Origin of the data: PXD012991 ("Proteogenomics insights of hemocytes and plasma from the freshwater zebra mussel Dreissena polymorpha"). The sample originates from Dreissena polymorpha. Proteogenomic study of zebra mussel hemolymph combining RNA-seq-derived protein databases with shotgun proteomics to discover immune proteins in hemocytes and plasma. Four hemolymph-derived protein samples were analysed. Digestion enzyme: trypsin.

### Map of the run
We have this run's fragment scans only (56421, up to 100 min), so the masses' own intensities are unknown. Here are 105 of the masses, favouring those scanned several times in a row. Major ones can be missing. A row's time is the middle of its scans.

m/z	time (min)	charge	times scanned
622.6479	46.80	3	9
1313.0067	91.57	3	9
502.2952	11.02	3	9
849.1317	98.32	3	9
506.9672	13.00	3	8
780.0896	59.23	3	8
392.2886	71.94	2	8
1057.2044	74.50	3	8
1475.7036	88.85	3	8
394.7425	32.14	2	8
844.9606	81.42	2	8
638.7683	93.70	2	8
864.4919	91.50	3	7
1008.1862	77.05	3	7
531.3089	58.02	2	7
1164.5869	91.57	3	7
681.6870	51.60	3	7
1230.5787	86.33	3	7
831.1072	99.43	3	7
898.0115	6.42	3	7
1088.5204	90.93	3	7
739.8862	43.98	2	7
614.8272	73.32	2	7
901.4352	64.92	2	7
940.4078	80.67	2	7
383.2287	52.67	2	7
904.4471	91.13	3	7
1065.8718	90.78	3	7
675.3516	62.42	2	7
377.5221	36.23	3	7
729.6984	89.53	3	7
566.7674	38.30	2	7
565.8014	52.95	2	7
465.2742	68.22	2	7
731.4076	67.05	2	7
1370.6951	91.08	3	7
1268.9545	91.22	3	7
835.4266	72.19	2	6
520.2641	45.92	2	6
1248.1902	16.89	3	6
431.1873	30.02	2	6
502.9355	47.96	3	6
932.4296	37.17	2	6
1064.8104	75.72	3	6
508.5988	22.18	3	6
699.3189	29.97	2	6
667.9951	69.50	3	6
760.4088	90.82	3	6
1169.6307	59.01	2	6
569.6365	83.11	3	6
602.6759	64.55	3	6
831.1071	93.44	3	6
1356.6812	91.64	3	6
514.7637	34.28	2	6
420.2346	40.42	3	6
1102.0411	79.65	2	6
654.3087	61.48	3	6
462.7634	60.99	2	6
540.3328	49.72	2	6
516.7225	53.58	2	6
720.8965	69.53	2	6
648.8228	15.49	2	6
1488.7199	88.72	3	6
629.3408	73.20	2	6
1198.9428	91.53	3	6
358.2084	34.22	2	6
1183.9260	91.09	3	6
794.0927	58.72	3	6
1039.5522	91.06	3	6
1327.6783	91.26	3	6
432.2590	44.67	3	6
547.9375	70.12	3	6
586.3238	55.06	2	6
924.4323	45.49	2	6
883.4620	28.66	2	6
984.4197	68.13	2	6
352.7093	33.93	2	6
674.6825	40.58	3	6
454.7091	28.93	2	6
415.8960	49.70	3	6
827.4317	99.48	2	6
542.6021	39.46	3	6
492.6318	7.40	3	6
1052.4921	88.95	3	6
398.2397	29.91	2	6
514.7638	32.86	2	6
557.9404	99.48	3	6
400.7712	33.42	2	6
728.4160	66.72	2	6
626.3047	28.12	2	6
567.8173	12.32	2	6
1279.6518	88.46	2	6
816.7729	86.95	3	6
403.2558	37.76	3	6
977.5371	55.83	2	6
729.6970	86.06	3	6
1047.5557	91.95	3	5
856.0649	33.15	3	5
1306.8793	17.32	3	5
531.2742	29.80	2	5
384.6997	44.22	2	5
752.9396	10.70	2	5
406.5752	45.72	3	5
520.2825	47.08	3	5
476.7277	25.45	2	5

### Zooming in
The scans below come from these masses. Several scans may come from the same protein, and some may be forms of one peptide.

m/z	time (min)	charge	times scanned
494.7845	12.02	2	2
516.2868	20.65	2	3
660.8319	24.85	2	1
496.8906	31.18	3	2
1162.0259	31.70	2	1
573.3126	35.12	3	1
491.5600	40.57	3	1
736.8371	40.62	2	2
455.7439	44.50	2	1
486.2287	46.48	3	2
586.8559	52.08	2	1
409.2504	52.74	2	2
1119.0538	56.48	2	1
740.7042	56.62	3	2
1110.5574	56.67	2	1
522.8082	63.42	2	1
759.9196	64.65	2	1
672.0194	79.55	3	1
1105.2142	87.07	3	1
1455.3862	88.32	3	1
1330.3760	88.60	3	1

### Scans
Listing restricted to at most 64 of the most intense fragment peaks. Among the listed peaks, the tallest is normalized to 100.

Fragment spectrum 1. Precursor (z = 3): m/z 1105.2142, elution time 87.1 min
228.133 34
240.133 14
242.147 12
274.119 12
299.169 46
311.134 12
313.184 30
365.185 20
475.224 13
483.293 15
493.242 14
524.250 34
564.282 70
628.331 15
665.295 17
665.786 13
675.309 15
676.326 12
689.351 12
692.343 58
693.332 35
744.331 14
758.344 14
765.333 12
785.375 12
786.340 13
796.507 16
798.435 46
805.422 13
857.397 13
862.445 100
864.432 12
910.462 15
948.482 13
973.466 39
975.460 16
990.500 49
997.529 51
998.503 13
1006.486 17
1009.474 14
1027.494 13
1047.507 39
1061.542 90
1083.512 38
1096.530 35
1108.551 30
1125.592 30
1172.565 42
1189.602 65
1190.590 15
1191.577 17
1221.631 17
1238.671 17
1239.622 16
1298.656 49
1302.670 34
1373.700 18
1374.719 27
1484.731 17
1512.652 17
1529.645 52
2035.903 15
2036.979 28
Sequence: GYGFVDFETNQAAELAVQALQAQGIQAQM(ox)AK
ID confidence: 90%
Source protein: RRM domain-containing protein (DPMN_063662, A0A9D4CAY4)
Peak assignments:
228.133 34 int(VQ)
240.133 14 ?
242.147 12 int(LQ)
274.119 12 ?
299.169 46 int(AVQ)
311.134 12 ?
313.184 30 int(QAL)
365.185 20 y3
475.224 13 ?
483.293 15 ?
493.242 14 y4
524.250 34 b5
564.282 70 y5
628.331 15 ?
665.295 17 ?
665.786 13 ?
675.309 15 y6-NH3
676.326 12 ?
689.351 12 ?
692.343 58 y6
693.332 35 ?
744.331 14 ?
758.344 14 ?
765.333 12 ?
785.375 12 ?
786.340 13 b7
796.507 16 ?
798.435 46 ?
805.422 13 y7
857.397 13 ?
862.445 100 y8
864.432 12 ?
910.462 15 ?
948.482 13 ?
973.466 39 y9-NH3
975.460 16 ?
990.500 49 y9
997.529 51 ?
998.503 13 ?
1006.486 17 ?
1009.474 14 ?
1027.494 13 ?
1047.507 39 ?
1061.542 90 y10
1083.512 38 ?
1096.530 35 ?
1108.551 30 ?
1125.592 30 y11-CH4SO
1172.565 42 y11-NH3
1189.602 65 y11
1190.590 15 ?
1191.577 17 ?
1221.631 17 ?
1238.671 17 ?
1239.622 16 ?
1298.656 49 ?
1302.670 34 y12
1373.700 18 y13
1374.719 27 ?
1484.731 17 y14-NH3
1512.652 17 ?
1529.645 52 b14
2035.903 15 ?
2036.979 28 ?

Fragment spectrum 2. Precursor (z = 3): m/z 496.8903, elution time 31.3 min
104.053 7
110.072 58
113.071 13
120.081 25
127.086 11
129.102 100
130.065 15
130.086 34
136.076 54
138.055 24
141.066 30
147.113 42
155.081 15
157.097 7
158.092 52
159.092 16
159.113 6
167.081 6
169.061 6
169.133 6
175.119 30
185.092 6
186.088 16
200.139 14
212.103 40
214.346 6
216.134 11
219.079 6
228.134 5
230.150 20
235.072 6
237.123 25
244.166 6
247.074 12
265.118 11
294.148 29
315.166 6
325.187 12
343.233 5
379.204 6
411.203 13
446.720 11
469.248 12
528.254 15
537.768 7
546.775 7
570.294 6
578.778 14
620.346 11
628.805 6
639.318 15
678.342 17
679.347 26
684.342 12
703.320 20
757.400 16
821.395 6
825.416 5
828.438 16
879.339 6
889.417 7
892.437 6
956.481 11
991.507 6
Sequence: NAM(ox)TYAHNYLM(ox)K
ID confidence: 99%
Source protein: Actin-modulator (DPMN_121119, A0A9D4GPX7)
Peak assignments:
104.053 7 imm M
110.072 58 imm H
113.071 13 ?
120.081 25 ?
127.086 11 ?
129.102 100 y1-H2O
130.065 15 ?
130.086 34 y1-NH3
136.076 54 imm Y
138.055 24 ?
141.066 30 ?
147.113 42 y1
155.081 15 ?
157.097 7 ?
158.092 52 a2
159.092 16 ?
159.113 6 ?
167.081 6 ?
169.061 6 b2-NH3
169.133 6 ?
175.119 30 ?
185.092 6 ?
186.088 16 b2
200.139 14 ?
212.103 40 ?
214.346 6 ?
216.134 11 ?
219.079 6 ?
228.134 5 ?
230.150 20 y2-CH4SO
235.072 6 ?
237.123 25 ?
244.166 6 ?
247.074 12 ?
265.118 11 ?
294.148 29 y2
315.166 6 ?
325.187 12 ?
343.233 5 y3-CH4SO
379.204 6 y6-CH4SO²⁺
411.203 13 y6²⁺
446.720 11 y7²⁺
469.248 12 ?
528.254 15 y8²⁺
537.768 7 ?
546.775 7 y9-CH4SO²⁺
570.294 6 y4
578.778 14 y9²⁺
620.346 11 ?
628.805 6 ?
639.318 15 ?
678.342 17 ?
679.347 26 ?
684.342 12 y5
703.320 20 ?
757.400 16 y6-CH4SO
821.395 6 y6
825.416 5 ?
828.438 16 y7-CH4SO
879.339 6 ?
889.417 7 ?
892.437 6 y7
956.481 11 ?
991.507 6 y8-CH4SO

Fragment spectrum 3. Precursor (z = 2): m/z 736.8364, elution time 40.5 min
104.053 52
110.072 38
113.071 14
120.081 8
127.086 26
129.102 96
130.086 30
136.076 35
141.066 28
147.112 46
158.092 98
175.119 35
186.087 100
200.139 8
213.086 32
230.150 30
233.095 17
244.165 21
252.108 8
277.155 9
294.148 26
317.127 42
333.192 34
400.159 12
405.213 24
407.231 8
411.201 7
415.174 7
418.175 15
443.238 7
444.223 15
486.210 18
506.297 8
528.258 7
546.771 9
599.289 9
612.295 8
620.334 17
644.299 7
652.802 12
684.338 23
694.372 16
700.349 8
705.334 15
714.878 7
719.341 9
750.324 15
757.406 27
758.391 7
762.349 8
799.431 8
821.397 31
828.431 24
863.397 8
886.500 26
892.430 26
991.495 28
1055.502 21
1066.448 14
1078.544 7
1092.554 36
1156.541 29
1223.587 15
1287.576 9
Compared with scan 2, this peptide measures about 15.99 Da lighter. Shared peaks include that scan's b2, y1, y2, y5, y6, y6²⁺, y7 and y8²⁺.
Sequence: NAMTYAHNYLM(ox)K
ID confidence: 99%
Source protein: Actin-modulator (DPMN_121119, A0A9D4GPX7)
Peak assignments:
104.053 52 imm M
110.072 38 imm H
113.071 14 ?
120.081 8 ?
127.086 26 ?
129.102 96 y1-H2O
130.086 30 y1-NH3
136.076 35 imm Y
141.066 28 ?
147.112 46 y1
158.092 98 a2
175.119 35 ?
186.087 100 b2
200.139 8 ?
213.086 32 ?
230.150 30 y2-CH4SO
233.095 17 int(MT)
244.165 21 ?
252.108 8 int(HN)
277.155 9 int(YL)
294.148 26 y2
317.127 42 b3
333.192 34 ?
400.159 12 b4-H2O
405.213 24 ?
407.231 8 y3
411.201 7 y6²⁺
415.174 7 int(HNY)
418.175 15 b4
443.238 7 ?
444.223 15 ?
486.210 18 int(YAHN)
506.297 8 y4-CH4SO
528.258 7 y8²⁺
546.771 9 ?
599.289 9 ?
612.295 8 y10-CH4SO²⁺
620.334 17 ?
644.299 7 y10²⁺
652.802 12 ?
684.338 23 y5
694.372 16 ?
700.349 8 ?
705.334 15 ?
714.878 7 ?
719.341 9 ?
750.324 15 ?
757.406 27 ?
758.391 7 ?
762.349 8 ?
799.431 8 ?
821.397 31 y6
828.431 24 y7-CH4SO
863.397 8 ?
886.500 26 ?
892.430 26 y7
991.495 28 y8-CH4SO
1055.502 21 y8
1066.448 14 b9
1078.544 7 ?
1092.554 36 ?
1156.541 29 y9
1223.587 15 y10-CH4SO
1287.576 9 y10

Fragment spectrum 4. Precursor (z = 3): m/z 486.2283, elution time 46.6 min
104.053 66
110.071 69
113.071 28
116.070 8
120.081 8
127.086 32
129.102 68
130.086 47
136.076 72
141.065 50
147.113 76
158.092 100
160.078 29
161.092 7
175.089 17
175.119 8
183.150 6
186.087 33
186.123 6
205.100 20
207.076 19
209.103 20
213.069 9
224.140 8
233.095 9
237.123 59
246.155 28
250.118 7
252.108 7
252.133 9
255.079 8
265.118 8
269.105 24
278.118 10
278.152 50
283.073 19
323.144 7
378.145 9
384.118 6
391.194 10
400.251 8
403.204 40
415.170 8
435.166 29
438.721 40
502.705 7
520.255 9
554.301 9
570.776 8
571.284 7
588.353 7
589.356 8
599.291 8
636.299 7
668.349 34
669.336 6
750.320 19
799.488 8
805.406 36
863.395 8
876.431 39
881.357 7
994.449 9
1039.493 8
Relative to scan 3, this peptide measures about 16.00 Da lighter. Shared peaks include that scan's b2 and y1. Moved by the same mass, divided by the ion's charge: that scan's y2 to 278.152, y5 to 668.349, y6 to 805.406, y6²⁺ to 403.204, y7 to 876.431.
Sequence: NAMTYAHNYLMK
ID confidence: 99%
Source protein: Actin-modulator (DPMN_121119, A0A9D4GPX7)
Peak assignments:
104.053 66 imm M
110.071 69 imm H
113.071 28 ?
116.070 8 ?
120.081 8 ?
127.086 32 ?
129.102 68 y1-H2O
130.086 47 y1-NH3
136.076 72 imm Y
141.065 50 ?
147.113 76 y1
158.092 100 a2
160.078 29 ?
161.092 7 ?
175.089 17 ?
175.119 8 ?
183.150 6 ?
186.087 33 b2
186.123 6 ?
205.100 20 int(MT-CO)
207.076 19 ?
209.103 20 int(AH)
213.069 9 ?
224.140 8 ?
233.095 9 int(MT)
237.123 59 int(TY-CO)
246.155 28 ?
250.118 7 ?
252.108 7 int(HN)
252.133 9 ?
255.079 8 ?
265.118 8 int(TY)
269.105 24 ?
278.118 10 ?
278.152 50 y2
283.073 19 ?
323.144 7 int(AHN)
378.145 9 ?
384.118 6 ?
391.194 10 int(NYL)
400.251 8 ?
403.204 40 y6²⁺
415.170 8 int(HNY)
435.166 29 ?
438.721 40 y7²⁺
502.705 7 ?
520.255 9 y8²⁺
554.301 9 y4
570.776 8 y9²⁺
571.284 7 ?
588.353 7 ?
589.356 8 ?
599.291 8 ?
636.299 7 y10²⁺
668.349 34 y5
669.336 6 ?
750.320 19 ?
799.488 8 ?
805.406 36 y6
863.395 8 ?
876.431 39 y7
881.357 7 ?
994.449 9 ?
1039.493 8 y8

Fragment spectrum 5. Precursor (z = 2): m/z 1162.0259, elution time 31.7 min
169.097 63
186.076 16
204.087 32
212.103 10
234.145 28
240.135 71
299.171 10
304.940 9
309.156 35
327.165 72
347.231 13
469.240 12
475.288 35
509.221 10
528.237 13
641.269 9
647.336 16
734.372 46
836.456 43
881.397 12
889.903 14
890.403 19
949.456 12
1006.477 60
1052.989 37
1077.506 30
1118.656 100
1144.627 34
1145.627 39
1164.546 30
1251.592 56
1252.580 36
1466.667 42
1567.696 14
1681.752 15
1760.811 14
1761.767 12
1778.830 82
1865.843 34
Sequence: SMPAASPNTSQSSAGSQSGDQLSK
ID confidence: 99%
Source protein: RRM domain-containing protein (DPMN_063662, A0A9D4CAY4)
Peak assignments:
169.097 63 int(PA)
186.076 16 ?
204.087 32 ?
212.103 10 int(PN)
234.145 28 y2
240.135 71 int(PAA)
299.171 10 ?
304.940 9 ?
309.156 35 ?
327.165 72 int(PAAS)
347.231 13 y3
469.240 12 ?
475.288 35 y4
509.221 10 ?
528.237 13 int(PNTSQ)
641.269 9 ?
647.336 16 y6
734.372 46 y7
836.456 43 ?
881.397 12 y18-NH3²⁺
889.903 14 y18²⁺
890.403 19 y18²⁺ 13C
949.456 12 y9
1006.477 60 y10
1052.989 37 y22²⁺
1077.506 30 y11
1118.656 100 ?
1144.627 34 ?
1145.627 39 ?
1164.546 30 y12
1251.592 56 y13
1252.580 36 ?
1466.667 42 y15
1567.696 14 y16
1681.752 15 y17
1760.811 14 y18-H2O
1761.767 12 y18-NH3
1778.830 82 y18
1865.843 34 y19

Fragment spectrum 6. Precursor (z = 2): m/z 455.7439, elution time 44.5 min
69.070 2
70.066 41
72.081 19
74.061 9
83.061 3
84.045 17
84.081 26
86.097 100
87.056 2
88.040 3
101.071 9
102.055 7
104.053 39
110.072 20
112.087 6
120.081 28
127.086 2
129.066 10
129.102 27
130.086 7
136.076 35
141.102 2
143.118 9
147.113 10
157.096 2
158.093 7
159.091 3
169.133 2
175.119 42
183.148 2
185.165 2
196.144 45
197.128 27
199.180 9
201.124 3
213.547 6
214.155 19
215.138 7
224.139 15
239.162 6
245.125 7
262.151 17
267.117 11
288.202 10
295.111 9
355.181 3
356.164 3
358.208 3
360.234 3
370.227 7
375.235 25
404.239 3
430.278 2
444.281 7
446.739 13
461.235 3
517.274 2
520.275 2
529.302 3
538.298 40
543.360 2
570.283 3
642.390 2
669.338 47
Sequence: QIMYLSR
ID confidence: 99%
Source protein: TLDc domain-containing protein (DPMN_156845, A0A9D4FT26)
Peak assignments:
69.070 2 ?
70.066 41 ?
72.081 19 ?
74.061 9 ?
83.061 3 ?
84.045 17 imm Q-NH3
84.081 26 ?
86.097 100 imm L/I
87.056 2 ?
88.040 3 ?
101.071 9 a1
102.055 7 ?
104.053 39 imm M
110.072 20 ?
112.087 6 imm R-NH3
120.081 28 ?
127.086 2 ?
129.066 10 ?
129.102 27 ?
130.086 7 ?
136.076 35 imm Y
141.102 2 ?
143.118 9 ?
147.113 10 ?
157.096 2 ?
158.093 7 y1-NH3
159.091 3 ?
169.133 2 ?
175.119 42 y1
183.148 2 ?
185.165 2 ?
196.144 45 ?
197.128 27 ?
199.180 9 ?
201.124 3 int(LS)
213.547 6 ?
214.155 19 a2
215.138 7 ?
224.139 15 b2-H2O
239.162 6 ?
245.125 7 y2-NH3
262.151 17 y2
267.117 11 int(MY-CO)
288.202 10 ?
295.111 9 int(MY)
355.181 3 b3-H2O
356.164 3 b3-NH3
358.208 3 y3-NH3
360.234 3 ?
370.227 7 ?
375.235 25 y3
404.239 3 ?
430.278 2 ?
444.281 7 ?
446.739 13 parent-H2O²⁺
461.235 3 ?
517.274 2 ?
520.275 2 ?
529.302 3 ?
538.298 40 y4
543.360 2 ?
570.283 3 ?
642.390 2 ?
669.338 47 y5

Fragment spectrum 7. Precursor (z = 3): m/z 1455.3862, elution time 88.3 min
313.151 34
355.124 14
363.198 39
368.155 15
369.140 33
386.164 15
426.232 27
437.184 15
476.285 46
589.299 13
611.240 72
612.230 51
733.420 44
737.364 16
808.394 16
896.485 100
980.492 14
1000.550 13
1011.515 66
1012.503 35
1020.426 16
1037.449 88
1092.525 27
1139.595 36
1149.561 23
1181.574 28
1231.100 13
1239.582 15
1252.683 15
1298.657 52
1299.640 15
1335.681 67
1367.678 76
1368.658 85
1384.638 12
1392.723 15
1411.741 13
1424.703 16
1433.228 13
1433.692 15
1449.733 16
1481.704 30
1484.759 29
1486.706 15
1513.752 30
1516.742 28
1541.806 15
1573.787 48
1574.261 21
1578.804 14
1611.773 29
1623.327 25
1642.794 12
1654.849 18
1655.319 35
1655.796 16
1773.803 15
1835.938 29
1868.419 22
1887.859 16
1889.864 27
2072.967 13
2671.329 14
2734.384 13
Sequence: QQEQDPTNLYIAN(deam)LPLYFSEQNLENM(ox)LKDYGTVISTR as its M+1 isotope
ID confidence: 35%
Could also be: QQEQDPTNLYIANLPLYFSEQNLENM(ox)LKDYGTVISTR as its M+2 isotope (prob. 25%); QQEQDPTNLYIANLPLYFSEQN(deam)LENM(ox)LKDYGTVISTR as its M+1 isotope (prob. 20%); QQEQDPTNLYIANLPLYFSEQ(deam)NLENM(ox)LKDYGTVISTR as its M+1 isotope (prob. 5%)
The extra dalton could be deamidation or an isotope peak.
Source protein: RRM domain-containing protein (DPMN_063662, A0A9D4CAY4)
Peak assignments, assuming the first:
313.151 34 int(PTN)
355.124 14 ?
363.198 39 y3
368.155 15 b3-H2O
369.140 33 b3-NH3
386.164 15 b3
426.232 27 int(PTNL)
437.184 15 ?
476.285 46 y4
589.299 13 int(PTNLY)
611.240 72 b5-H2O
612.230 51 b5-NH3
733.420 44 y7
737.364 16 ?
808.394 16 ?
896.485 100 y8
980.492 14 ?
1000.550 13 ?
1011.515 66 y9
1012.503 35 ?
1020.426 16 ?
1037.449 88 b9-NH3
1092.525 27 ?
1139.595 36 y10
1149.561 23 ?
1181.574 28 ?
1231.100 13 ?
1239.582 15 ?
1252.683 15 y11
1298.657 52 ?
1299.640 15 ?
1335.681 67 y23-CH4SO²⁺
1367.678 76 y23²⁺
1368.658 85 ?
1384.638 12 b12-NH3
1392.723 15 ?
1411.741 13 ?
1424.703 16 ?
1433.228 13 ?
1433.692 15 ?
1449.733 16 y25-CH4SO²⁺
1481.704 30 y25²⁺
1484.759 29 ?
1486.706 15 ?
1513.752 30 y13
1516.742 28 ?
1541.806 15 ?
1573.787 48 y27²⁺
1574.261 21 ?
1578.804 14 y14-CH4SO
1611.773 29 b14-H2O
1623.327 25 y28-CH4SO²⁺
1642.794 12 y14
1654.849 18 ?
1655.319 35 y28²⁺
1655.796 16 ?
1773.803 15 ?
1835.938 29 ?
1868.419 22 ?
1887.859 16 ?
1889.864 27 ?
2072.967 13 ?
2671.329 14 ?
2734.384 13 y23

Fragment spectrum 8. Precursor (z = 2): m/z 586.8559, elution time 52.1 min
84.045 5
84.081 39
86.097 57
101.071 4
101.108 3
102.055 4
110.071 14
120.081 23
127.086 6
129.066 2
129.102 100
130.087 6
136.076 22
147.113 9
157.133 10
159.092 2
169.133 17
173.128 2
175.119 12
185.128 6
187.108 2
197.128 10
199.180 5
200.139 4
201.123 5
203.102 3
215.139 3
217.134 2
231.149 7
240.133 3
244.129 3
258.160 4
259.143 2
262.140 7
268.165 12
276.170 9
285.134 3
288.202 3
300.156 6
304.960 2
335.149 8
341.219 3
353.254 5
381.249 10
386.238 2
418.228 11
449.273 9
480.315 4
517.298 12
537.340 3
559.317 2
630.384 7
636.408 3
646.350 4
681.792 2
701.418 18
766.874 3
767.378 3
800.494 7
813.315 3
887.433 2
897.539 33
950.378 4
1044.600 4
Sequence: KFPVAIVGVDK
ID confidence: 99%
Source protein: SH2 domain-containing protein (DPMN_168722, A0A9D4IXH9)
Peak assignments:
84.045 5 ?
84.081 39 imm K-NH3
86.097 57 imm L/I
101.071 4 ?
101.108 3 a1
102.055 4 ?
110.071 14 ?
120.081 23 imm F
127.086 6 ?
129.066 2 ?
129.102 100 y1-H2O
130.087 6 y1-NH3
136.076 22 ?
147.113 9 y1
157.133 10 ?
159.092 2 ?
169.133 17 ?
173.128 2 ?
175.119 12 ?
185.128 6 ?
187.108 2 ?
197.128 10 ?
199.180 5 ?
200.139 4 ?
201.123 5 ?
203.102 3 ?
215.139 3 ?
217.134 2 ?
231.149 7 ?
240.133 3 ?
244.129 3 y2-H2O
258.160 4 b2-H2O
259.143 2 b2-NH3
262.140 7 y2
268.165 12 int(PVA)
276.170 9 b2
285.134 3 ?
288.202 3 ?
300.156 6 ?
304.960 2 ?
335.149 8 ?
341.219 3 int(AIVG)
353.254 5 ?
381.249 10 int(PVAI)
386.238 2 ?
418.228 11 y4
449.273 9 y9²⁺
480.315 4 int(PVAIV)
517.298 12 y5
537.340 3 int(PVAIVG)
559.317 2 ?
630.384 7 y6
636.408 3 ?
646.350 4 ?
681.792 2 ?
701.418 18 y7
766.874 3 ?
767.378 3 ?
800.494 7 y8
813.315 3 ?
887.433 2 ?
897.539 33 y9
950.378 4 ?
1044.600 4 y10

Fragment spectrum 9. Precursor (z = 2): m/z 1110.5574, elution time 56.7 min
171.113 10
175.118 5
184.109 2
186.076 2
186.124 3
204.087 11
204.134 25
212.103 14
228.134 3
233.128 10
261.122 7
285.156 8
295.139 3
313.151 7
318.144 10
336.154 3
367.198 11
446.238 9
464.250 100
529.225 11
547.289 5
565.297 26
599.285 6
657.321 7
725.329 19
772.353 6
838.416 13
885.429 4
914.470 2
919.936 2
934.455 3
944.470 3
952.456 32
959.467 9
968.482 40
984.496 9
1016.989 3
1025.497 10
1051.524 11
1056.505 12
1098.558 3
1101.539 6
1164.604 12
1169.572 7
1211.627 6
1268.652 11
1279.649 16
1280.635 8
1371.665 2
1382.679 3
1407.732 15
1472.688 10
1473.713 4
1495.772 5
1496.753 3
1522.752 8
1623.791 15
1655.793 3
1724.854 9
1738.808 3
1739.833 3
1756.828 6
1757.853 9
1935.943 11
Sequence: GLNPNTTDKDLVNLC(cam)TPYGK
ID confidence: 99%
Source protein: RRM domain-containing protein (DPMN_063662, A0A9D4CAY4)
Peak assignments:
171.113 10 b2
175.118 5 ?
184.109 2 int(NP-CO)
186.076 2 ?
186.124 3 y2-H2O
204.087 11 ?
204.134 25 y2
212.103 14 int(NP)
228.134 3 int(LN)
233.128 10 int(PY-CO)
261.122 7 int(PY)
285.156 8 b3
295.139 3 int(PNT-H2O)
313.151 7 int(PNT)
318.144 10 int(PYG)
336.154 3 ?
367.198 11 y3
446.238 9 y4-H2O
464.250 100 y4
529.225 11 int(PNTTD)
547.289 5 y5-H2O
565.297 26 y5
599.285 6 ?
657.321 7 int(PNTTDK)
725.329 19 y6
772.353 6 ?
838.416 13 y7
885.429 4 ?
914.470 2 ?
919.936 2 ?
934.455 3 y8-H2O
944.470 3 ?
952.456 32 y8
959.467 9 y17-H2O²⁺
968.482 40 y17²⁺
984.496 9 ?
1016.989 3 y18-NH3²⁺
1025.497 10 y18²⁺
1051.524 11 y9
1056.505 12 b10
1098.558 3 ?
1101.539 6 parent-H2O²⁺
1164.604 12 y10
1169.572 7 b11
1211.627 6 ?
1268.652 11 b12
1279.649 16 y11
1280.635 8 ?
1371.665 2 ?
1382.679 3 b13
1407.732 15 y12
1472.688 10 ?
1473.713 4 ?
1495.772 5 b14
1496.753 3 ?
1522.752 8 y13
1623.791 15 y14
1655.793 3 b15
1724.854 9 y15
1738.808 3 ?
1739.833 3 b16-NH3
1756.828 6 b16
1757.853 9 ?
1935.943 11 y17

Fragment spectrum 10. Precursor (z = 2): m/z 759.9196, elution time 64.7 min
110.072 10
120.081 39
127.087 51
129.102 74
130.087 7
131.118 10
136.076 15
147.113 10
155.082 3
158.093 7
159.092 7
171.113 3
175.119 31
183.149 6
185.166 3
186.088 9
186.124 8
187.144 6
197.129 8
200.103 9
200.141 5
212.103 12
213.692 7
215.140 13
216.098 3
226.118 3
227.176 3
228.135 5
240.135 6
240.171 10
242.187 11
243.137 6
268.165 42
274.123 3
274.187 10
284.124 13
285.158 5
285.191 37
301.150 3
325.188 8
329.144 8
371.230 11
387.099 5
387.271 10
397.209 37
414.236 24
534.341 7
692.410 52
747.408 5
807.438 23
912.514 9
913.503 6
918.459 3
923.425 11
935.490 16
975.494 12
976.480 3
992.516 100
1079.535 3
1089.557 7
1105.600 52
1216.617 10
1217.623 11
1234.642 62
Sequence: LK(carb)EIGQDGTFLVR
ID confidence: 90%
Source protein: SH2 domain-containing protein (DPMN_168722, A0A9D4IXH9)
Peak assignments:
110.072 10 ?
120.081 39 imm F
127.087 51 ?
129.102 74 ?
130.087 7 ?
131.118 10 ?
136.076 15 ?
147.113 10 ?
155.082 3 ?
158.093 7 y1-NH3
159.092 7 ?
171.113 3 int(IG)
175.119 31 y1
183.149 6 ?
185.166 3 ?
186.088 9 int(GQ)
186.124 8 ?
187.144 6 ?
197.129 8 ?
200.103 9 ?
200.141 5 ?
212.103 12 ?
213.692 7 ?
215.140 13 ?
216.098 3 ?
226.118 3 ?
227.176 3 ?
228.135 5 ?
240.135 6 ?
240.171 10 ?
242.187 11 ?
243.137 6 ?
268.165 42 b2-NH3
274.123 3 ?
274.187 10 y2
284.124 13 ?
285.158 5 ?
285.191 37 b2
301.150 3 int(K(carb)E)
325.188 8 ?
329.144 8 ?
371.230 11 ?
387.099 5 ?
387.271 10 y3
397.209 37 b3-NH3
414.236 24 b3
534.341 7 y4
692.410 52 y6
747.408 5 ?
807.438 23 y7
912.514 9 ?
913.503 6 ?
918.459 3 y8-NH3
923.425 11 ?
935.490 16 y8
975.494 12 y9-NH3
976.480 3 ?
992.516 100 y9
1079.535 3 ?
1089.557 7 ?
1105.600 52 y10
1216.617 10 ?
1217.623 11 y11-NH3
1234.642 62 y11

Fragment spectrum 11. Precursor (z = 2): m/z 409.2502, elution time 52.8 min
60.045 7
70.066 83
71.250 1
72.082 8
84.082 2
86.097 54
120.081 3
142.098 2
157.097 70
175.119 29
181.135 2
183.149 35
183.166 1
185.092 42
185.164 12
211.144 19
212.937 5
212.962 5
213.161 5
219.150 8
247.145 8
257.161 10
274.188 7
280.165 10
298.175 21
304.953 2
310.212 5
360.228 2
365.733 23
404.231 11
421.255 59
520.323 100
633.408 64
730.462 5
Sequence: SPLVFVR
ID confidence: 99%
Source protein: Sodium/potassium-transporting ATPase subunit beta (DPMN_140854, A0A9D4G8I1)
Peak assignments:
60.045 7 a1
70.066 83 imm P
71.250 1 ?
72.082 8 imm V
84.082 2 ?
86.097 54 imm L/I
120.081 3 imm F
142.098 2 ?
157.097 70 a2
175.119 29 y1
181.135 2 ?
183.149 35 int(PL-CO)
183.166 1 ?
185.092 42 b2
185.164 12 int(LV-CO)
211.144 19 int(PL)
212.937 5 ?
212.962 5 ?
213.161 5 int(LV)
219.150 8 int(VF-CO)
247.145 8 int(VF)
257.161 10 y2-NH3
274.188 7 y2
280.165 10 b3-H2O
298.175 21 b3
304.953 2 ?
310.212 5 int(PLV)
360.228 2 int(LVF)
365.733 23 y6²⁺
404.231 11 y3-NH3
421.255 59 y3
520.323 100 y4
633.408 64 y5
730.462 5 y6

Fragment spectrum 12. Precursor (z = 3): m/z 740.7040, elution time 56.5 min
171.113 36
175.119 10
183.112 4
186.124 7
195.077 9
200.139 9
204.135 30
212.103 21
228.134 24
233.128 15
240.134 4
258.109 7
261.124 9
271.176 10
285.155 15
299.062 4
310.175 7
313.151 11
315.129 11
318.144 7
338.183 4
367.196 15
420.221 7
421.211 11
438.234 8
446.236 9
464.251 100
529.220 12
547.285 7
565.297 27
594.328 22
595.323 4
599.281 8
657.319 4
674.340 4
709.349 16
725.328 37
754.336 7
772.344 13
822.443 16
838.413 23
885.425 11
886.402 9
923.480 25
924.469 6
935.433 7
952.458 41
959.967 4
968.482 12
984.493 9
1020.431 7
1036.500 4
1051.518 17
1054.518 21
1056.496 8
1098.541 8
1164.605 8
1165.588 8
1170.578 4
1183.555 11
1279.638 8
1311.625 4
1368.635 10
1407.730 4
The same neutral mass as scan 9, in a different charge state and at about the same time. The peaks in common include that scan's y6, y7, y8, y9, y10, y11, y12 and y17²⁺.
Sequence: GLNPNTTDKDLVNLC(cam)TPYGK
ID confidence: 99%
Source protein: RRM domain-containing protein (DPMN_063662, A0A9D4CAY4)
Peak assignments:
171.113 36 b2
175.119 10 ?
183.112 4 ?
186.124 7 y2-H2O
195.077 9 ?
200.139 9 int(LN-CO)
204.135 30 y2
212.103 21 int(NP)
228.134 24 int(LN)
233.128 15 int(PY-CO)
240.134 4 ?
258.109 7 ?
261.124 9 int(PY)
271.176 10 ?
285.155 15 b3
299.062 4 ?
310.175 7 ?
313.151 11 int(PNT)
315.129 11 ?
318.144 7 int(PYG)
338.183 4 ?
367.196 15 y3
420.221 7 ?
421.211 11 ?
438.234 8 ?
446.236 9 ?
464.251 100 y4
529.220 12 ?
547.285 7 y5-H2O
565.297 27 y5
594.328 22 ?
595.323 4 ?
599.281 8 ?
657.319 4 int(PNTTDK)
674.340 4 ?
709.349 16 ?
725.328 37 y6
754.336 7 ?
772.344 13 ?
822.443 16 ?
838.413 23 y7
885.425 11 ?
886.402 9 ?
923.480 25 ?
924.469 6 ?
935.433 7 y8-NH3
952.458 41 y8
959.967 4 y17-NH3²⁺
968.482 12 y17²⁺
984.493 9 ?
1020.431 7 ?
1036.500 4 ?
1051.518 17 y9
1054.518 21 ?
1056.496 8 b10
1098.541 8 ?
1164.605 8 y10
1165.588 8 ?
1170.578 4 ?
1183.555 11 ?
1279.638 8 y11
1311.625 4 ?
1368.635 10 ?
1407.730 4 y12

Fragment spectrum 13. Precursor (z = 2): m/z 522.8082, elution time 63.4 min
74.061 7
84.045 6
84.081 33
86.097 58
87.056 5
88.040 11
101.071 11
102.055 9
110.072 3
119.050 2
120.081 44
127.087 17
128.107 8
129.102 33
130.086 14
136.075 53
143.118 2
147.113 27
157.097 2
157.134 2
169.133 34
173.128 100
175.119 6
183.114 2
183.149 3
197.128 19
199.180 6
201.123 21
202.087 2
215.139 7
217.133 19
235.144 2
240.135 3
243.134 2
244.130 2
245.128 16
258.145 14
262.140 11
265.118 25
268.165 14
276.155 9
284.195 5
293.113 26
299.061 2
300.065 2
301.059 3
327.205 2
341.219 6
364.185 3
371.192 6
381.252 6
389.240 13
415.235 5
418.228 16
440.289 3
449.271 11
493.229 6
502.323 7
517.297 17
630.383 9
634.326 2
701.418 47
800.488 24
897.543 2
Relative to scan 8, this peptide measures about 128.10 Da lighter. Recurring here: scan 8's y2, y4, y5, y6, y7, y8, y9 and y9²⁺.
Sequence: FPVAIVGVDK
ID confidence: 99%
Source protein: SH2 domain-containing protein (DPMN_168722, A0A9D4IXH9)
Peak assignments:
74.061 7 ?
84.045 6 ?
84.081 33 imm K-NH3
86.097 58 imm L/I
87.056 5 ?
88.040 11 imm D
101.071 11 ?
102.055 9 ?
110.072 3 ?
119.050 2 ?
120.081 44 imm F
127.087 17 ?
128.107 8 ?
129.102 33 y1-H2O
130.086 14 y1-NH3
136.075 53 ?
143.118 2 ?
147.113 27 y1
157.097 2 ?
157.134 2 ?
169.133 34 ?
173.128 100 ?
175.119 6 ?
183.114 2 ?
183.149 3 ?
197.128 19 ?
199.180 6 ?
201.123 21 ?
202.087 2 ?
215.139 7 ?
217.133 19 a2
235.144 2 ?
240.135 3 ?
243.134 2 ?
244.130 2 y2-H2O
245.128 16 b2
258.145 14 ?
262.140 11 y2
265.118 25 ?
268.165 14 int(PVA)
276.155 9 ?
284.195 5 int(VAI)
293.113 26 ?
299.061 2 ?
300.065 2 ?
301.059 3 ?
327.205 2 ?
341.219 6 int(AIVG)
364.185 3 ?
371.192 6 int(VGVD)
381.252 6 int(PVAI)
389.240 13 ?
415.235 5 b4
418.228 16 y4
440.289 3 ?
449.271 11 y9²⁺
493.229 6 ?
502.323 7 ?
517.297 17 y5
630.383 9 y6
634.326 2 ?
701.418 47 y7
800.488 24 y8
897.543 2 y9

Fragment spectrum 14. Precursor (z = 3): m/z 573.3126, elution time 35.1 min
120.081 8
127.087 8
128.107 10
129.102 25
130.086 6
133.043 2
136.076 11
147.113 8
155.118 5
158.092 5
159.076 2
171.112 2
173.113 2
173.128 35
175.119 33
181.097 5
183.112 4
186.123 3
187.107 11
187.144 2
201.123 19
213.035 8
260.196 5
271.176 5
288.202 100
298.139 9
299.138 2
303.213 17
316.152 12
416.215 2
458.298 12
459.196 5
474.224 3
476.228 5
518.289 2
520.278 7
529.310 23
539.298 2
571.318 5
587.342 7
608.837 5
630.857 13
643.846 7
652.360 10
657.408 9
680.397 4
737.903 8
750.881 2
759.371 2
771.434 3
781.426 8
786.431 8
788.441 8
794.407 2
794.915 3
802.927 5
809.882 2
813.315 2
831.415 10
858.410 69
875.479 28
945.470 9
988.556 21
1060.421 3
Sequence: LSDVSGK(carb)LSMKPEKR
ID confidence: 65%
Source protein: Actin-modulator (DPMN_121119, A0A9D4GPX7), if the peptide is right
Peak assignments:
120.081 8 ?
127.087 8 ?
128.107 10 ?
129.102 25 ?
130.086 6 ?
133.043 2 ?
136.076 11 ?
147.113 8 ?
155.118 5 ?
158.092 5 y1-NH3
159.076 2 ?
171.112 2 ?
173.113 2 ?
173.128 35 a2
175.119 33 y1
181.097 5 ?
183.112 4 b2-H2O
186.123 3 ?
187.107 11 ?
187.144 2 ?
201.123 19 b2
213.035 8 ?
260.196 5 ?
271.176 5 ?
288.202 100 ?
298.139 9 b3-H2O
299.138 2 ?
303.213 17 y2
316.152 12 b3
416.215 2 ?
458.298 12 ?
459.196 5 ?
474.224 3 ?
476.228 5 ?
518.289 2 ?
520.278 7 ?
529.310 23 y4
539.298 2 ?
571.318 5 y9-H2O²⁺
587.342 7 ?
608.837 5 y10²⁺
630.857 13 ?
643.846 7 b12²⁺
652.360 10 y11²⁺
657.408 9 y5
680.397 4 ?
737.903 8 ?
750.881 2 y13-NH3²⁺
759.371 2 ?
771.434 3 ?
781.426 8 ?
786.431 8 ?
788.441 8 y6
794.407 2 y14-NH3²⁺
794.915 3 y14-NH3²⁺ 13C
802.927 5 y14²⁺
809.882 2 ?
813.315 2 ?
831.415 10 ?
858.410 69 ?
875.479 28 y7
945.470 9 ?
988.556 21 y8
1060.421 3 ?

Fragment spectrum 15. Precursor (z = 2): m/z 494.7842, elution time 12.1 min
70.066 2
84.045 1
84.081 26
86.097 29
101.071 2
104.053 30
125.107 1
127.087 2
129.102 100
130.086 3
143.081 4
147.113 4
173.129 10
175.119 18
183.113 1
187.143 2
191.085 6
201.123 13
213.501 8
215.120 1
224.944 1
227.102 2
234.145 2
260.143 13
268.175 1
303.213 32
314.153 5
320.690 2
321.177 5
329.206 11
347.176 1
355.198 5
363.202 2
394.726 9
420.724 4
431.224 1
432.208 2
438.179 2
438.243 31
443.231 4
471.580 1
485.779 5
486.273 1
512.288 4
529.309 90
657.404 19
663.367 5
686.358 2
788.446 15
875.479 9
Sequence: LSMKPEKR
ID confidence: 99%
Source protein: Actin-modulator (DPMN_121119, A0A9D4GPX7)
Peak assignments:
70.066 2 imm P
84.045 1 imm E-H2O
84.081 26 imm K-NH3
86.097 29 imm L/I
101.071 2 ?
104.053 30 imm M
125.107 1 ?
127.087 2 ?
129.102 100 ?
130.086 3 ?
143.081 4 ?
147.113 4 ?
173.129 10 a2
175.119 18 y1
183.113 1 b2-H2O
187.143 2 ?
191.085 6 ?
201.123 13 b2
213.501 8 ?
215.120 1 ?
224.944 1 ?
227.102 2 int(PE)
234.145 2 ?
260.143 13 int(MK)
268.175 1 ?
303.213 32 y2
314.153 5 b3-H2O
320.690 2 y5-NH3²⁺
321.177 5 ?
329.206 11 y5²⁺
347.176 1 int(SMK)
355.198 5 int(KPE)
363.202 2 ?
394.726 9 y6²⁺
420.724 4 ?
431.224 1 ?
432.208 2 ?
438.179 2 ?
438.243 31 y7²⁺
443.231 4 b4-NH3
471.580 1 ?
485.779 5 parent-H2O²⁺
486.273 1 parent-NH3²⁺
512.288 4 y4-NH3
529.309 90 y4
657.404 19 y5
663.367 5 ?
686.358 2 b6
788.446 15 y6
875.479 9 y7

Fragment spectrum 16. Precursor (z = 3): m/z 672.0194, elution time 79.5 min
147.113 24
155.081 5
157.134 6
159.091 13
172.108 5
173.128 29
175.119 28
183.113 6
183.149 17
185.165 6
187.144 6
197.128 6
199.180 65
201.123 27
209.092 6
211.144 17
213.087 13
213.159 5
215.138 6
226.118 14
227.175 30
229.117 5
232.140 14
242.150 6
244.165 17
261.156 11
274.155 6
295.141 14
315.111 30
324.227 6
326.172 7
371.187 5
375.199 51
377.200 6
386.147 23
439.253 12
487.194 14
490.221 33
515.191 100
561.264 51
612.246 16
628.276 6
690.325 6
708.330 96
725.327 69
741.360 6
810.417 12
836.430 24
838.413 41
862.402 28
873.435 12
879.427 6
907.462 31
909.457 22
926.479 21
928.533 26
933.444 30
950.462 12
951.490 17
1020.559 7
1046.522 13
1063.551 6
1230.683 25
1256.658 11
Sequence: ILPGC(cam)AEPLLAK(carb)FADGGNK
ID confidence: 90%
Source protein: RRM domain-containing protein (DPMN_063662, A0A9D4CAY4)
Peak assignments:
147.113 24 y1
155.081 5 int(PG)
157.134 6 ?
159.091 13 ?
172.108 5 ?
173.128 29 ?
175.119 28 ?
183.113 6 ?
183.149 17 int(LP-CO)
185.165 6 ?
187.144 6 ?
197.128 6 ?
199.180 65 a2
201.123 27 ?
209.092 6 ?
211.144 17 int(LP)
213.087 13 ?
213.159 5 ?
215.138 6 ?
226.118 14 ?
227.175 30 b2
229.117 5 ?
232.140 14 ?
242.150 6 ?
244.165 17 ?
261.156 11 y2
274.155 6 ?
295.141 14 ?
315.111 30 int(PGC(cam))
324.227 6 b3
326.172 7 ?
371.187 5 ?
375.199 51 y4
377.200 6 ?
386.147 23 int(PGC(cam)A)
439.253 12 ?
487.194 14 ?
490.221 33 y5
515.191 100 int(PGC(cam)AE)
561.264 51 y6
612.246 16 int(PGC(cam)AEP)
628.276 6 ?
690.325 6 y7-H2O
708.330 96 y7
725.327 69 ?
741.360 6 b7
810.417 12 a8
836.430 24 ?
838.413 41 b8
862.402 28 y8-NH3
873.435 12 ?
879.427 6 y8
907.462 31 ?
909.457 22 ?
926.479 21 ?
928.533 26 ?
933.444 30 y9-NH3
950.462 12 y9
951.490 17 b9
1020.559 7 ?
1046.522 13 y10-NH3
1063.551 6 y10
1230.683 25 ?
1256.658 11 y12-NH3

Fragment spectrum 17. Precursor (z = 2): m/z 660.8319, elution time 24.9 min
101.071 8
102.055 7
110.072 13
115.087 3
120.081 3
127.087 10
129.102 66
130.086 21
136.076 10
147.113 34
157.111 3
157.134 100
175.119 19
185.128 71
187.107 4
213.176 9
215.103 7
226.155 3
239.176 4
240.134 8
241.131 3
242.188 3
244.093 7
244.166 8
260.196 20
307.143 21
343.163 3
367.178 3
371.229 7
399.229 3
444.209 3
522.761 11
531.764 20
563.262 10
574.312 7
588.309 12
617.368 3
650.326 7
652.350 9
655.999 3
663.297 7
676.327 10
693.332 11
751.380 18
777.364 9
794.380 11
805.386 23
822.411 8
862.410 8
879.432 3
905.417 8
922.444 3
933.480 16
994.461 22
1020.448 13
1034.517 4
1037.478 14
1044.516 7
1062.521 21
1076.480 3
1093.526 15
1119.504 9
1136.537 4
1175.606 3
Sequence: AIVDQTTNK(carb)C(cam)K
ID confidence: 85%
Source protein: RRM domain-containing protein (DPMN_063662, A0A9D4CAY4)
Peak assignments:
101.071 8 imm Q
102.055 7 ?
110.072 13 ?
115.087 3 ?
120.081 3 ?
127.087 10 ?
129.102 66 y1-H2O
130.086 21 y1-NH3
136.076 10 ?
147.113 34 y1
157.111 3 ?
157.134 100 a2
175.119 19 ?
185.128 71 b2
187.107 4 int(VD-CO)
213.176 9 ?
215.103 7 int(VD)
226.155 3 ?
239.176 4 ?
240.134 8 ?
241.131 3 ?
242.188 3 ?
244.093 7 int(DQ)
244.166 8 ?
260.196 20 ?
307.143 21 y2
343.163 3 int(VDQ)
367.178 3 ?
371.229 7 a4
399.229 3 b4
444.209 3 int(VDQT)
522.761 11 ?
531.764 20 ?
563.262 10 ?
574.312 7 ?
588.309 12 ?
617.368 3 ?
650.326 7 ?
652.350 9 ?
655.999 3 ?
663.297 7 ?
676.327 10 ?
693.332 11 y5
751.380 18 ?
777.364 9 y6-NH3
794.380 11 y6
805.386 23 ?
822.411 8 ?
862.410 8 ?
879.432 3 ?
905.417 8 y7-NH3
922.444 3 y7
933.480 16 ?
994.461 22 ?
1020.448 13 y8-NH3
1034.517 4 ?
1037.478 14 y8
1044.516 7 ?
1062.521 21 ?
1076.480 3 ?
1093.526 15 ?
1119.504 9 y9-NH3
1136.537 4 y9
1175.606 3 ?

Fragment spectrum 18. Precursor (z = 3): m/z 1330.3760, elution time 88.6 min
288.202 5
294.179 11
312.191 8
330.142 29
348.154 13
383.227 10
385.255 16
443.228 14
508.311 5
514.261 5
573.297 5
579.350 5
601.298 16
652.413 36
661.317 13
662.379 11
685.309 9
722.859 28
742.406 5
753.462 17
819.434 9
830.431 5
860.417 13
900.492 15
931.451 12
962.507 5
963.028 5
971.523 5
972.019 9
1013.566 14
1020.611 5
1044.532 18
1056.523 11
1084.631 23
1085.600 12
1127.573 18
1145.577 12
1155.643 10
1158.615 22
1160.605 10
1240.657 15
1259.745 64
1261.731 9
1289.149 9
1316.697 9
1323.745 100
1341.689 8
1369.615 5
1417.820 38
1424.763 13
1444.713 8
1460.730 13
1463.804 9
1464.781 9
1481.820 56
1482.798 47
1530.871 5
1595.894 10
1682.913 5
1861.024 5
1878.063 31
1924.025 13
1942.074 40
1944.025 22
Sequence: TIPTIAYDQAALTQNGLYLPYSIGTPAAALM(ox)TPGLLPR
ID confidence: 90%
Source protein: RRM domain-containing protein (DPMN_063662, A0A9D4CAY4)
Peak assignments:
288.202 5 ?
294.179 11 b3-H2O
312.191 8 b3
330.142 29 int(PYS-H2O)
348.154 13 int(PYS)
383.227 10 int(PTIA)
385.255 16 y3
443.228 14 ?
508.311 5 b5-H2O
514.261 5 ?
573.297 5 ?
579.350 5 b6-H2O
601.298 16 ?
652.413 36 y6
661.317 13 int(PTIAYD)
662.379 11 y13²⁺
685.309 9 ?
722.859 28 ?
742.406 5 b7-H2O
753.462 17 y7
819.434 9 ?
830.431 5 ?
860.417 13 ?
900.492 15 y8
931.451 12 ?
962.507 5 y19-H2O²⁺
963.028 5 y19-NH3²⁺
971.523 5 y19²⁺
972.019 9 y19²⁺ 13C
1013.566 14 y9
1020.611 5 y10-CH4SO
1044.532 18 ?
1056.523 11 b10-H2O
1084.631 23 y10
1085.600 12 ?
1127.573 18 b11-H2O
1145.577 12 b11
1155.643 10 y11
1158.615 22 ?
1160.605 10 ?
1240.657 15 b12-H2O
1259.745 64 y13-CH4SO
1261.731 9 ?
1289.149 9 ?
1316.697 9 ?
1323.745 100 y13
1341.689 8 b13-H2O
1369.615 5 ?
1417.820 38 y15-CH4SO
1424.763 13 ?
1444.713 8 ?
1460.730 13 ?
1463.804 9 y15-H2O
1464.781 9 y15-NH3
1481.820 56 y15
1482.798 47 ?
1530.871 5 ?
1595.894 10 ?
1682.913 5 ?
1861.024 5 ?
1878.063 31 ?
1924.025 13 y19-H2O
1942.074 40 y19
1944.025 22 ?

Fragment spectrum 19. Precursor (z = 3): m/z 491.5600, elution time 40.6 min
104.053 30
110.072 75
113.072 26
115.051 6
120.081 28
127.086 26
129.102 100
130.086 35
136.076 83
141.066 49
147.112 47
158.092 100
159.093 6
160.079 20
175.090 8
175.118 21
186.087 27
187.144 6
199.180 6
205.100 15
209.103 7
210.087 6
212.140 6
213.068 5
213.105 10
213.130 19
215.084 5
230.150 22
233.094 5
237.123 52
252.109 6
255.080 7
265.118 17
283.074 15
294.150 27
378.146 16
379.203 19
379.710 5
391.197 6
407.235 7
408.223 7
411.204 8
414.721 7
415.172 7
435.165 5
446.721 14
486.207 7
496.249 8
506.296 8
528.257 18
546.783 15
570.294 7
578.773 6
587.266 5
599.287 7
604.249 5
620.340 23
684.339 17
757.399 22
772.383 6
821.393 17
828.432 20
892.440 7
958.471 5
Same neutral mass as scan 3, in a different charge state and at about the same time. Shared peaks include that scan's y1, y2, y3, y5, y6, y6²⁺, y7 and y8²⁺.
Sequence: NAMTYAHNYLM(ox)K
ID confidence: 99%
Source protein: Actin-modulator (DPMN_121119, A0A9D4GPX7)
Peak assignments:
104.053 30 imm M
110.072 75 imm H
113.072 26 ?
115.051 6 ?
120.081 28 ?
127.086 26 ?
129.102 100 y1-H2O
130.086 35 y1-NH3
136.076 83 imm Y
141.066 49 ?
147.112 47 y1
158.092 100 a2
159.093 6 a2 13C
160.079 20 ?
175.090 8 ?
175.118 21 ?
186.087 27 b2
187.144 6 ?
199.180 6 ?
205.100 15 int(MT-CO)
209.103 7 int(AH)
210.087 6 ?
212.140 6 ?
213.068 5 ?
213.105 10 ?
213.130 19 ?
215.084 5 int(MT-H2O)
230.150 22 y2-CH4SO
233.094 5 int(MT)
237.123 52 int(TY-CO)
252.109 6 int(HN)
255.080 7 ?
265.118 17 int(TY)
283.074 15 ?
294.150 27 y2
378.146 16 ?
379.203 19 y6-CH4SO²⁺
379.710 5 ?
391.197 6 int(NYL)
407.235 7 y3
408.223 7 ?
411.204 8 y6²⁺
414.721 7 y7-CH4SO²⁺
415.172 7 int(HNY)
435.165 5 ?
446.721 14 y7²⁺
486.207 7 int(YAHN)
496.249 8 ?
506.296 8 y4-CH4SO
528.257 18 y8²⁺
546.783 15 ?
570.294 7 y4
578.773 6 y9²⁺
587.266 5 ?
599.287 7 ?
604.249 5 ?
620.340 23 y5-CH4SO
684.339 17 y5
757.399 22 y6-CH4SO
772.383 6 ?
821.393 17 y6
828.432 20 y7-CH4SO
892.440 7 y7
958.471 5 ?

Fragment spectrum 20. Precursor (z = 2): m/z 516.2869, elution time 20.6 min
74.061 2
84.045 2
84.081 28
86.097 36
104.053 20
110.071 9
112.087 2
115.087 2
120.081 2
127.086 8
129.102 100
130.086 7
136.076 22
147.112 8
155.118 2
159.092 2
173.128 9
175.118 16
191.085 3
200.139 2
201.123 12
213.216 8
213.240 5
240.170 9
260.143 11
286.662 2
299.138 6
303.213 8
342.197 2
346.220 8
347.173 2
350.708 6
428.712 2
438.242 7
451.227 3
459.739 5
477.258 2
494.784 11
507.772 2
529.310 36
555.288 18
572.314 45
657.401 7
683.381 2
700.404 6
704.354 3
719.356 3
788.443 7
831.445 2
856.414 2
Relative to scan 15, the neutral mass is about 43.01 Da heavier. Recurring here: that scan's b2 and y1. Moved by the same mass, divided by the ion's charge: that scan's y2 to 346.220, y4 to 572.314, y5 to 700.404, y5²⁺ to 350.708, y6 to 831.445.
Sequence: LSMKPEK(carb)R
ID confidence: 85%
Source protein: Actin-modulator (DPMN_121119, A0A9D4GPX7)
Peak assignments:
74.061 2 ?
84.045 2 imm E-H2O
84.081 28 imm K-NH3
86.097 36 imm L/I
104.053 20 imm M
110.071 9 ?
112.087 2 imm R-NH3
115.087 2 ?
120.081 2 ?
127.086 8 ?
129.102 100 ?
130.086 7 ?
136.076 22 ?
147.112 8 ?
155.118 2 ?
159.092 2 ?
173.128 9 a2
175.118 16 y1
191.085 3 ?
200.139 2 ?
201.123 12 b2
213.216 8 ?
213.240 5 ?
240.170 9 ?
260.143 11 ?
286.662 2 y4²⁺
299.138 6 ?
303.213 8 ?
342.197 2 y5-NH3²⁺
346.220 8 y2
347.173 2 int(SMK)
350.708 6 y5²⁺
428.712 2 ?
438.242 7 ?
451.227 3 y7-NH3²⁺
459.739 5 y7²⁺
477.258 2 ?
494.784 11 ?
507.772 2 parent-NH3²⁺
529.310 36 ?
555.288 18 y4-NH3
572.314 45 y4
657.401 7 ?
683.381 2 y5-NH3
700.404 6 y5
704.354 3 ?
719.356 3 ?
788.443 7 ?
831.445 2 y6
856.414 2 ?

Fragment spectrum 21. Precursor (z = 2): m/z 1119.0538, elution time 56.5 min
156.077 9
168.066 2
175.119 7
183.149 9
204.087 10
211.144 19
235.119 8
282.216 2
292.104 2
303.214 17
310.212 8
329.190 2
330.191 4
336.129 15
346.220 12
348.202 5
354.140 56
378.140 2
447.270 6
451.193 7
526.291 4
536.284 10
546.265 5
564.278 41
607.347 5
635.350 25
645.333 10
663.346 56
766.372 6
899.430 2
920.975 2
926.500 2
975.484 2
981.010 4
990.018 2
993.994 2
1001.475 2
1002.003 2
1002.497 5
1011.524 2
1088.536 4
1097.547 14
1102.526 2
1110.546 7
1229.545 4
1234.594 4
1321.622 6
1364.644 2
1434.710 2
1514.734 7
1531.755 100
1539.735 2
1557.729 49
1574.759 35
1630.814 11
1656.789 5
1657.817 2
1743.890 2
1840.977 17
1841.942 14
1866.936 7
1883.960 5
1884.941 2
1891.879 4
Sequence: none found

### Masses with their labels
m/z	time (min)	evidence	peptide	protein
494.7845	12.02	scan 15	LSMKPEKR	Actin-modulator (A0A9D4GPX7)
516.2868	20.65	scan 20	LSMKPEK(carb)R	Actin-modulator (A0A9D4GPX7)
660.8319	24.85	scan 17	AIVDQTTNK(carb)C(cam)K	RRM domain-containing protein (A0A9D4CAY4)
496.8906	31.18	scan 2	NAM(ox)TYAHNYLM(ox)K	Actin-modulator (A0A9D4GPX7)
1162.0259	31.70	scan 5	SMPAASPNTSQSSAGSQSGDQLSK	RRM domain-containing protein (A0A9D4CAY4)
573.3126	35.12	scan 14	LSDVSGK(carb)LSMKPEKR (uncertain)	Actin-modulator (A0A9D4GPX7), if the peptide is right
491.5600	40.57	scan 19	NAMTYAHNYLM(ox)K	Actin-modulator (A0A9D4GPX7)
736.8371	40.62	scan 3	NAMTYAHNYLM(ox)K	Actin-modulator (A0A9D4GPX7)
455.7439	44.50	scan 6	QIMYLSR	TLDc domain-containing protein (A0A9D4FT26)
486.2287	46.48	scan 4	NAMTYAHNYLMK	Actin-modulator (A0A9D4GPX7)
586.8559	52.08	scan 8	KFPVAIVGVDK	SH2 domain-containing protein (A0A9D4IXH9)
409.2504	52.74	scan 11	SPLVFVR	Sodium/potassium-transporting ATPase subunit beta (A0A9D4G8I1)
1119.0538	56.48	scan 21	unlabelled	-
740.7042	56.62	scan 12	GLNPNTTDKDLVNLC(cam)TPYGK	RRM domain-containing protein (A0A9D4CAY4)
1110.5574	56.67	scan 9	GLNPNTTDKDLVNLC(cam)TPYGK	RRM domain-containing protein (A0A9D4CAY4)
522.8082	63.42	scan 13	FPVAIVGVDK	SH2 domain-containing protein (A0A9D4IXH9)
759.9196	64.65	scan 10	LK(carb)EIGQDGTFLVR	SH2 domain-containing protein (A0A9D4IXH9)
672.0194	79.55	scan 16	ILPGC(cam)AEPLLAK(carb)FADGGNK	RRM domain-containing protein (A0A9D4CAY4)
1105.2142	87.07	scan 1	GYGFVDFETNQAAELAVQALQAQGIQAQM(ox)AK	RRM domain-containing protein (A0A9D4CAY4)
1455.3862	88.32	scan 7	QQEQDPTNLYIAN(deam)LPLYFSEQNLENM(ox)LKDYGTVISTR as its M+1 isotope (uncertain)	RRM domain-containing protein (A0A9D4CAY4)
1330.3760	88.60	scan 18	TIPTIAYDQAALTQNGLYLPYSIGTPAAALM(ox)TPGLLPR	RRM domain-containing protein (A0A9D4CAY4)

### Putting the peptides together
- Scans 1, 5, 7, 9, 12, 16, 17 and 18: 7 peptides of RRM domain-containing protein (DPMN_063662, A0A9D4CAY4). These scans cover residues 16-39, 46-65, 71-149, 183-201 and 204-241 of its 322 residues.
- Scans 2, 3, 4, 15, 19 and 20: 2 peptides of Actin-modulator (DPMN_121119, A0A9D4GPX7). These scans cover residues 284-291 and 329-340 of its 366 residues. Scan 14 may belong here too.
- Scans 8, 10 and 13: 3 peptides of SH2 domain-containing protein (DPMN_168722, A0A9D4IXH9). These scans cover residues 354-366 and 452-462 of its 462 residues.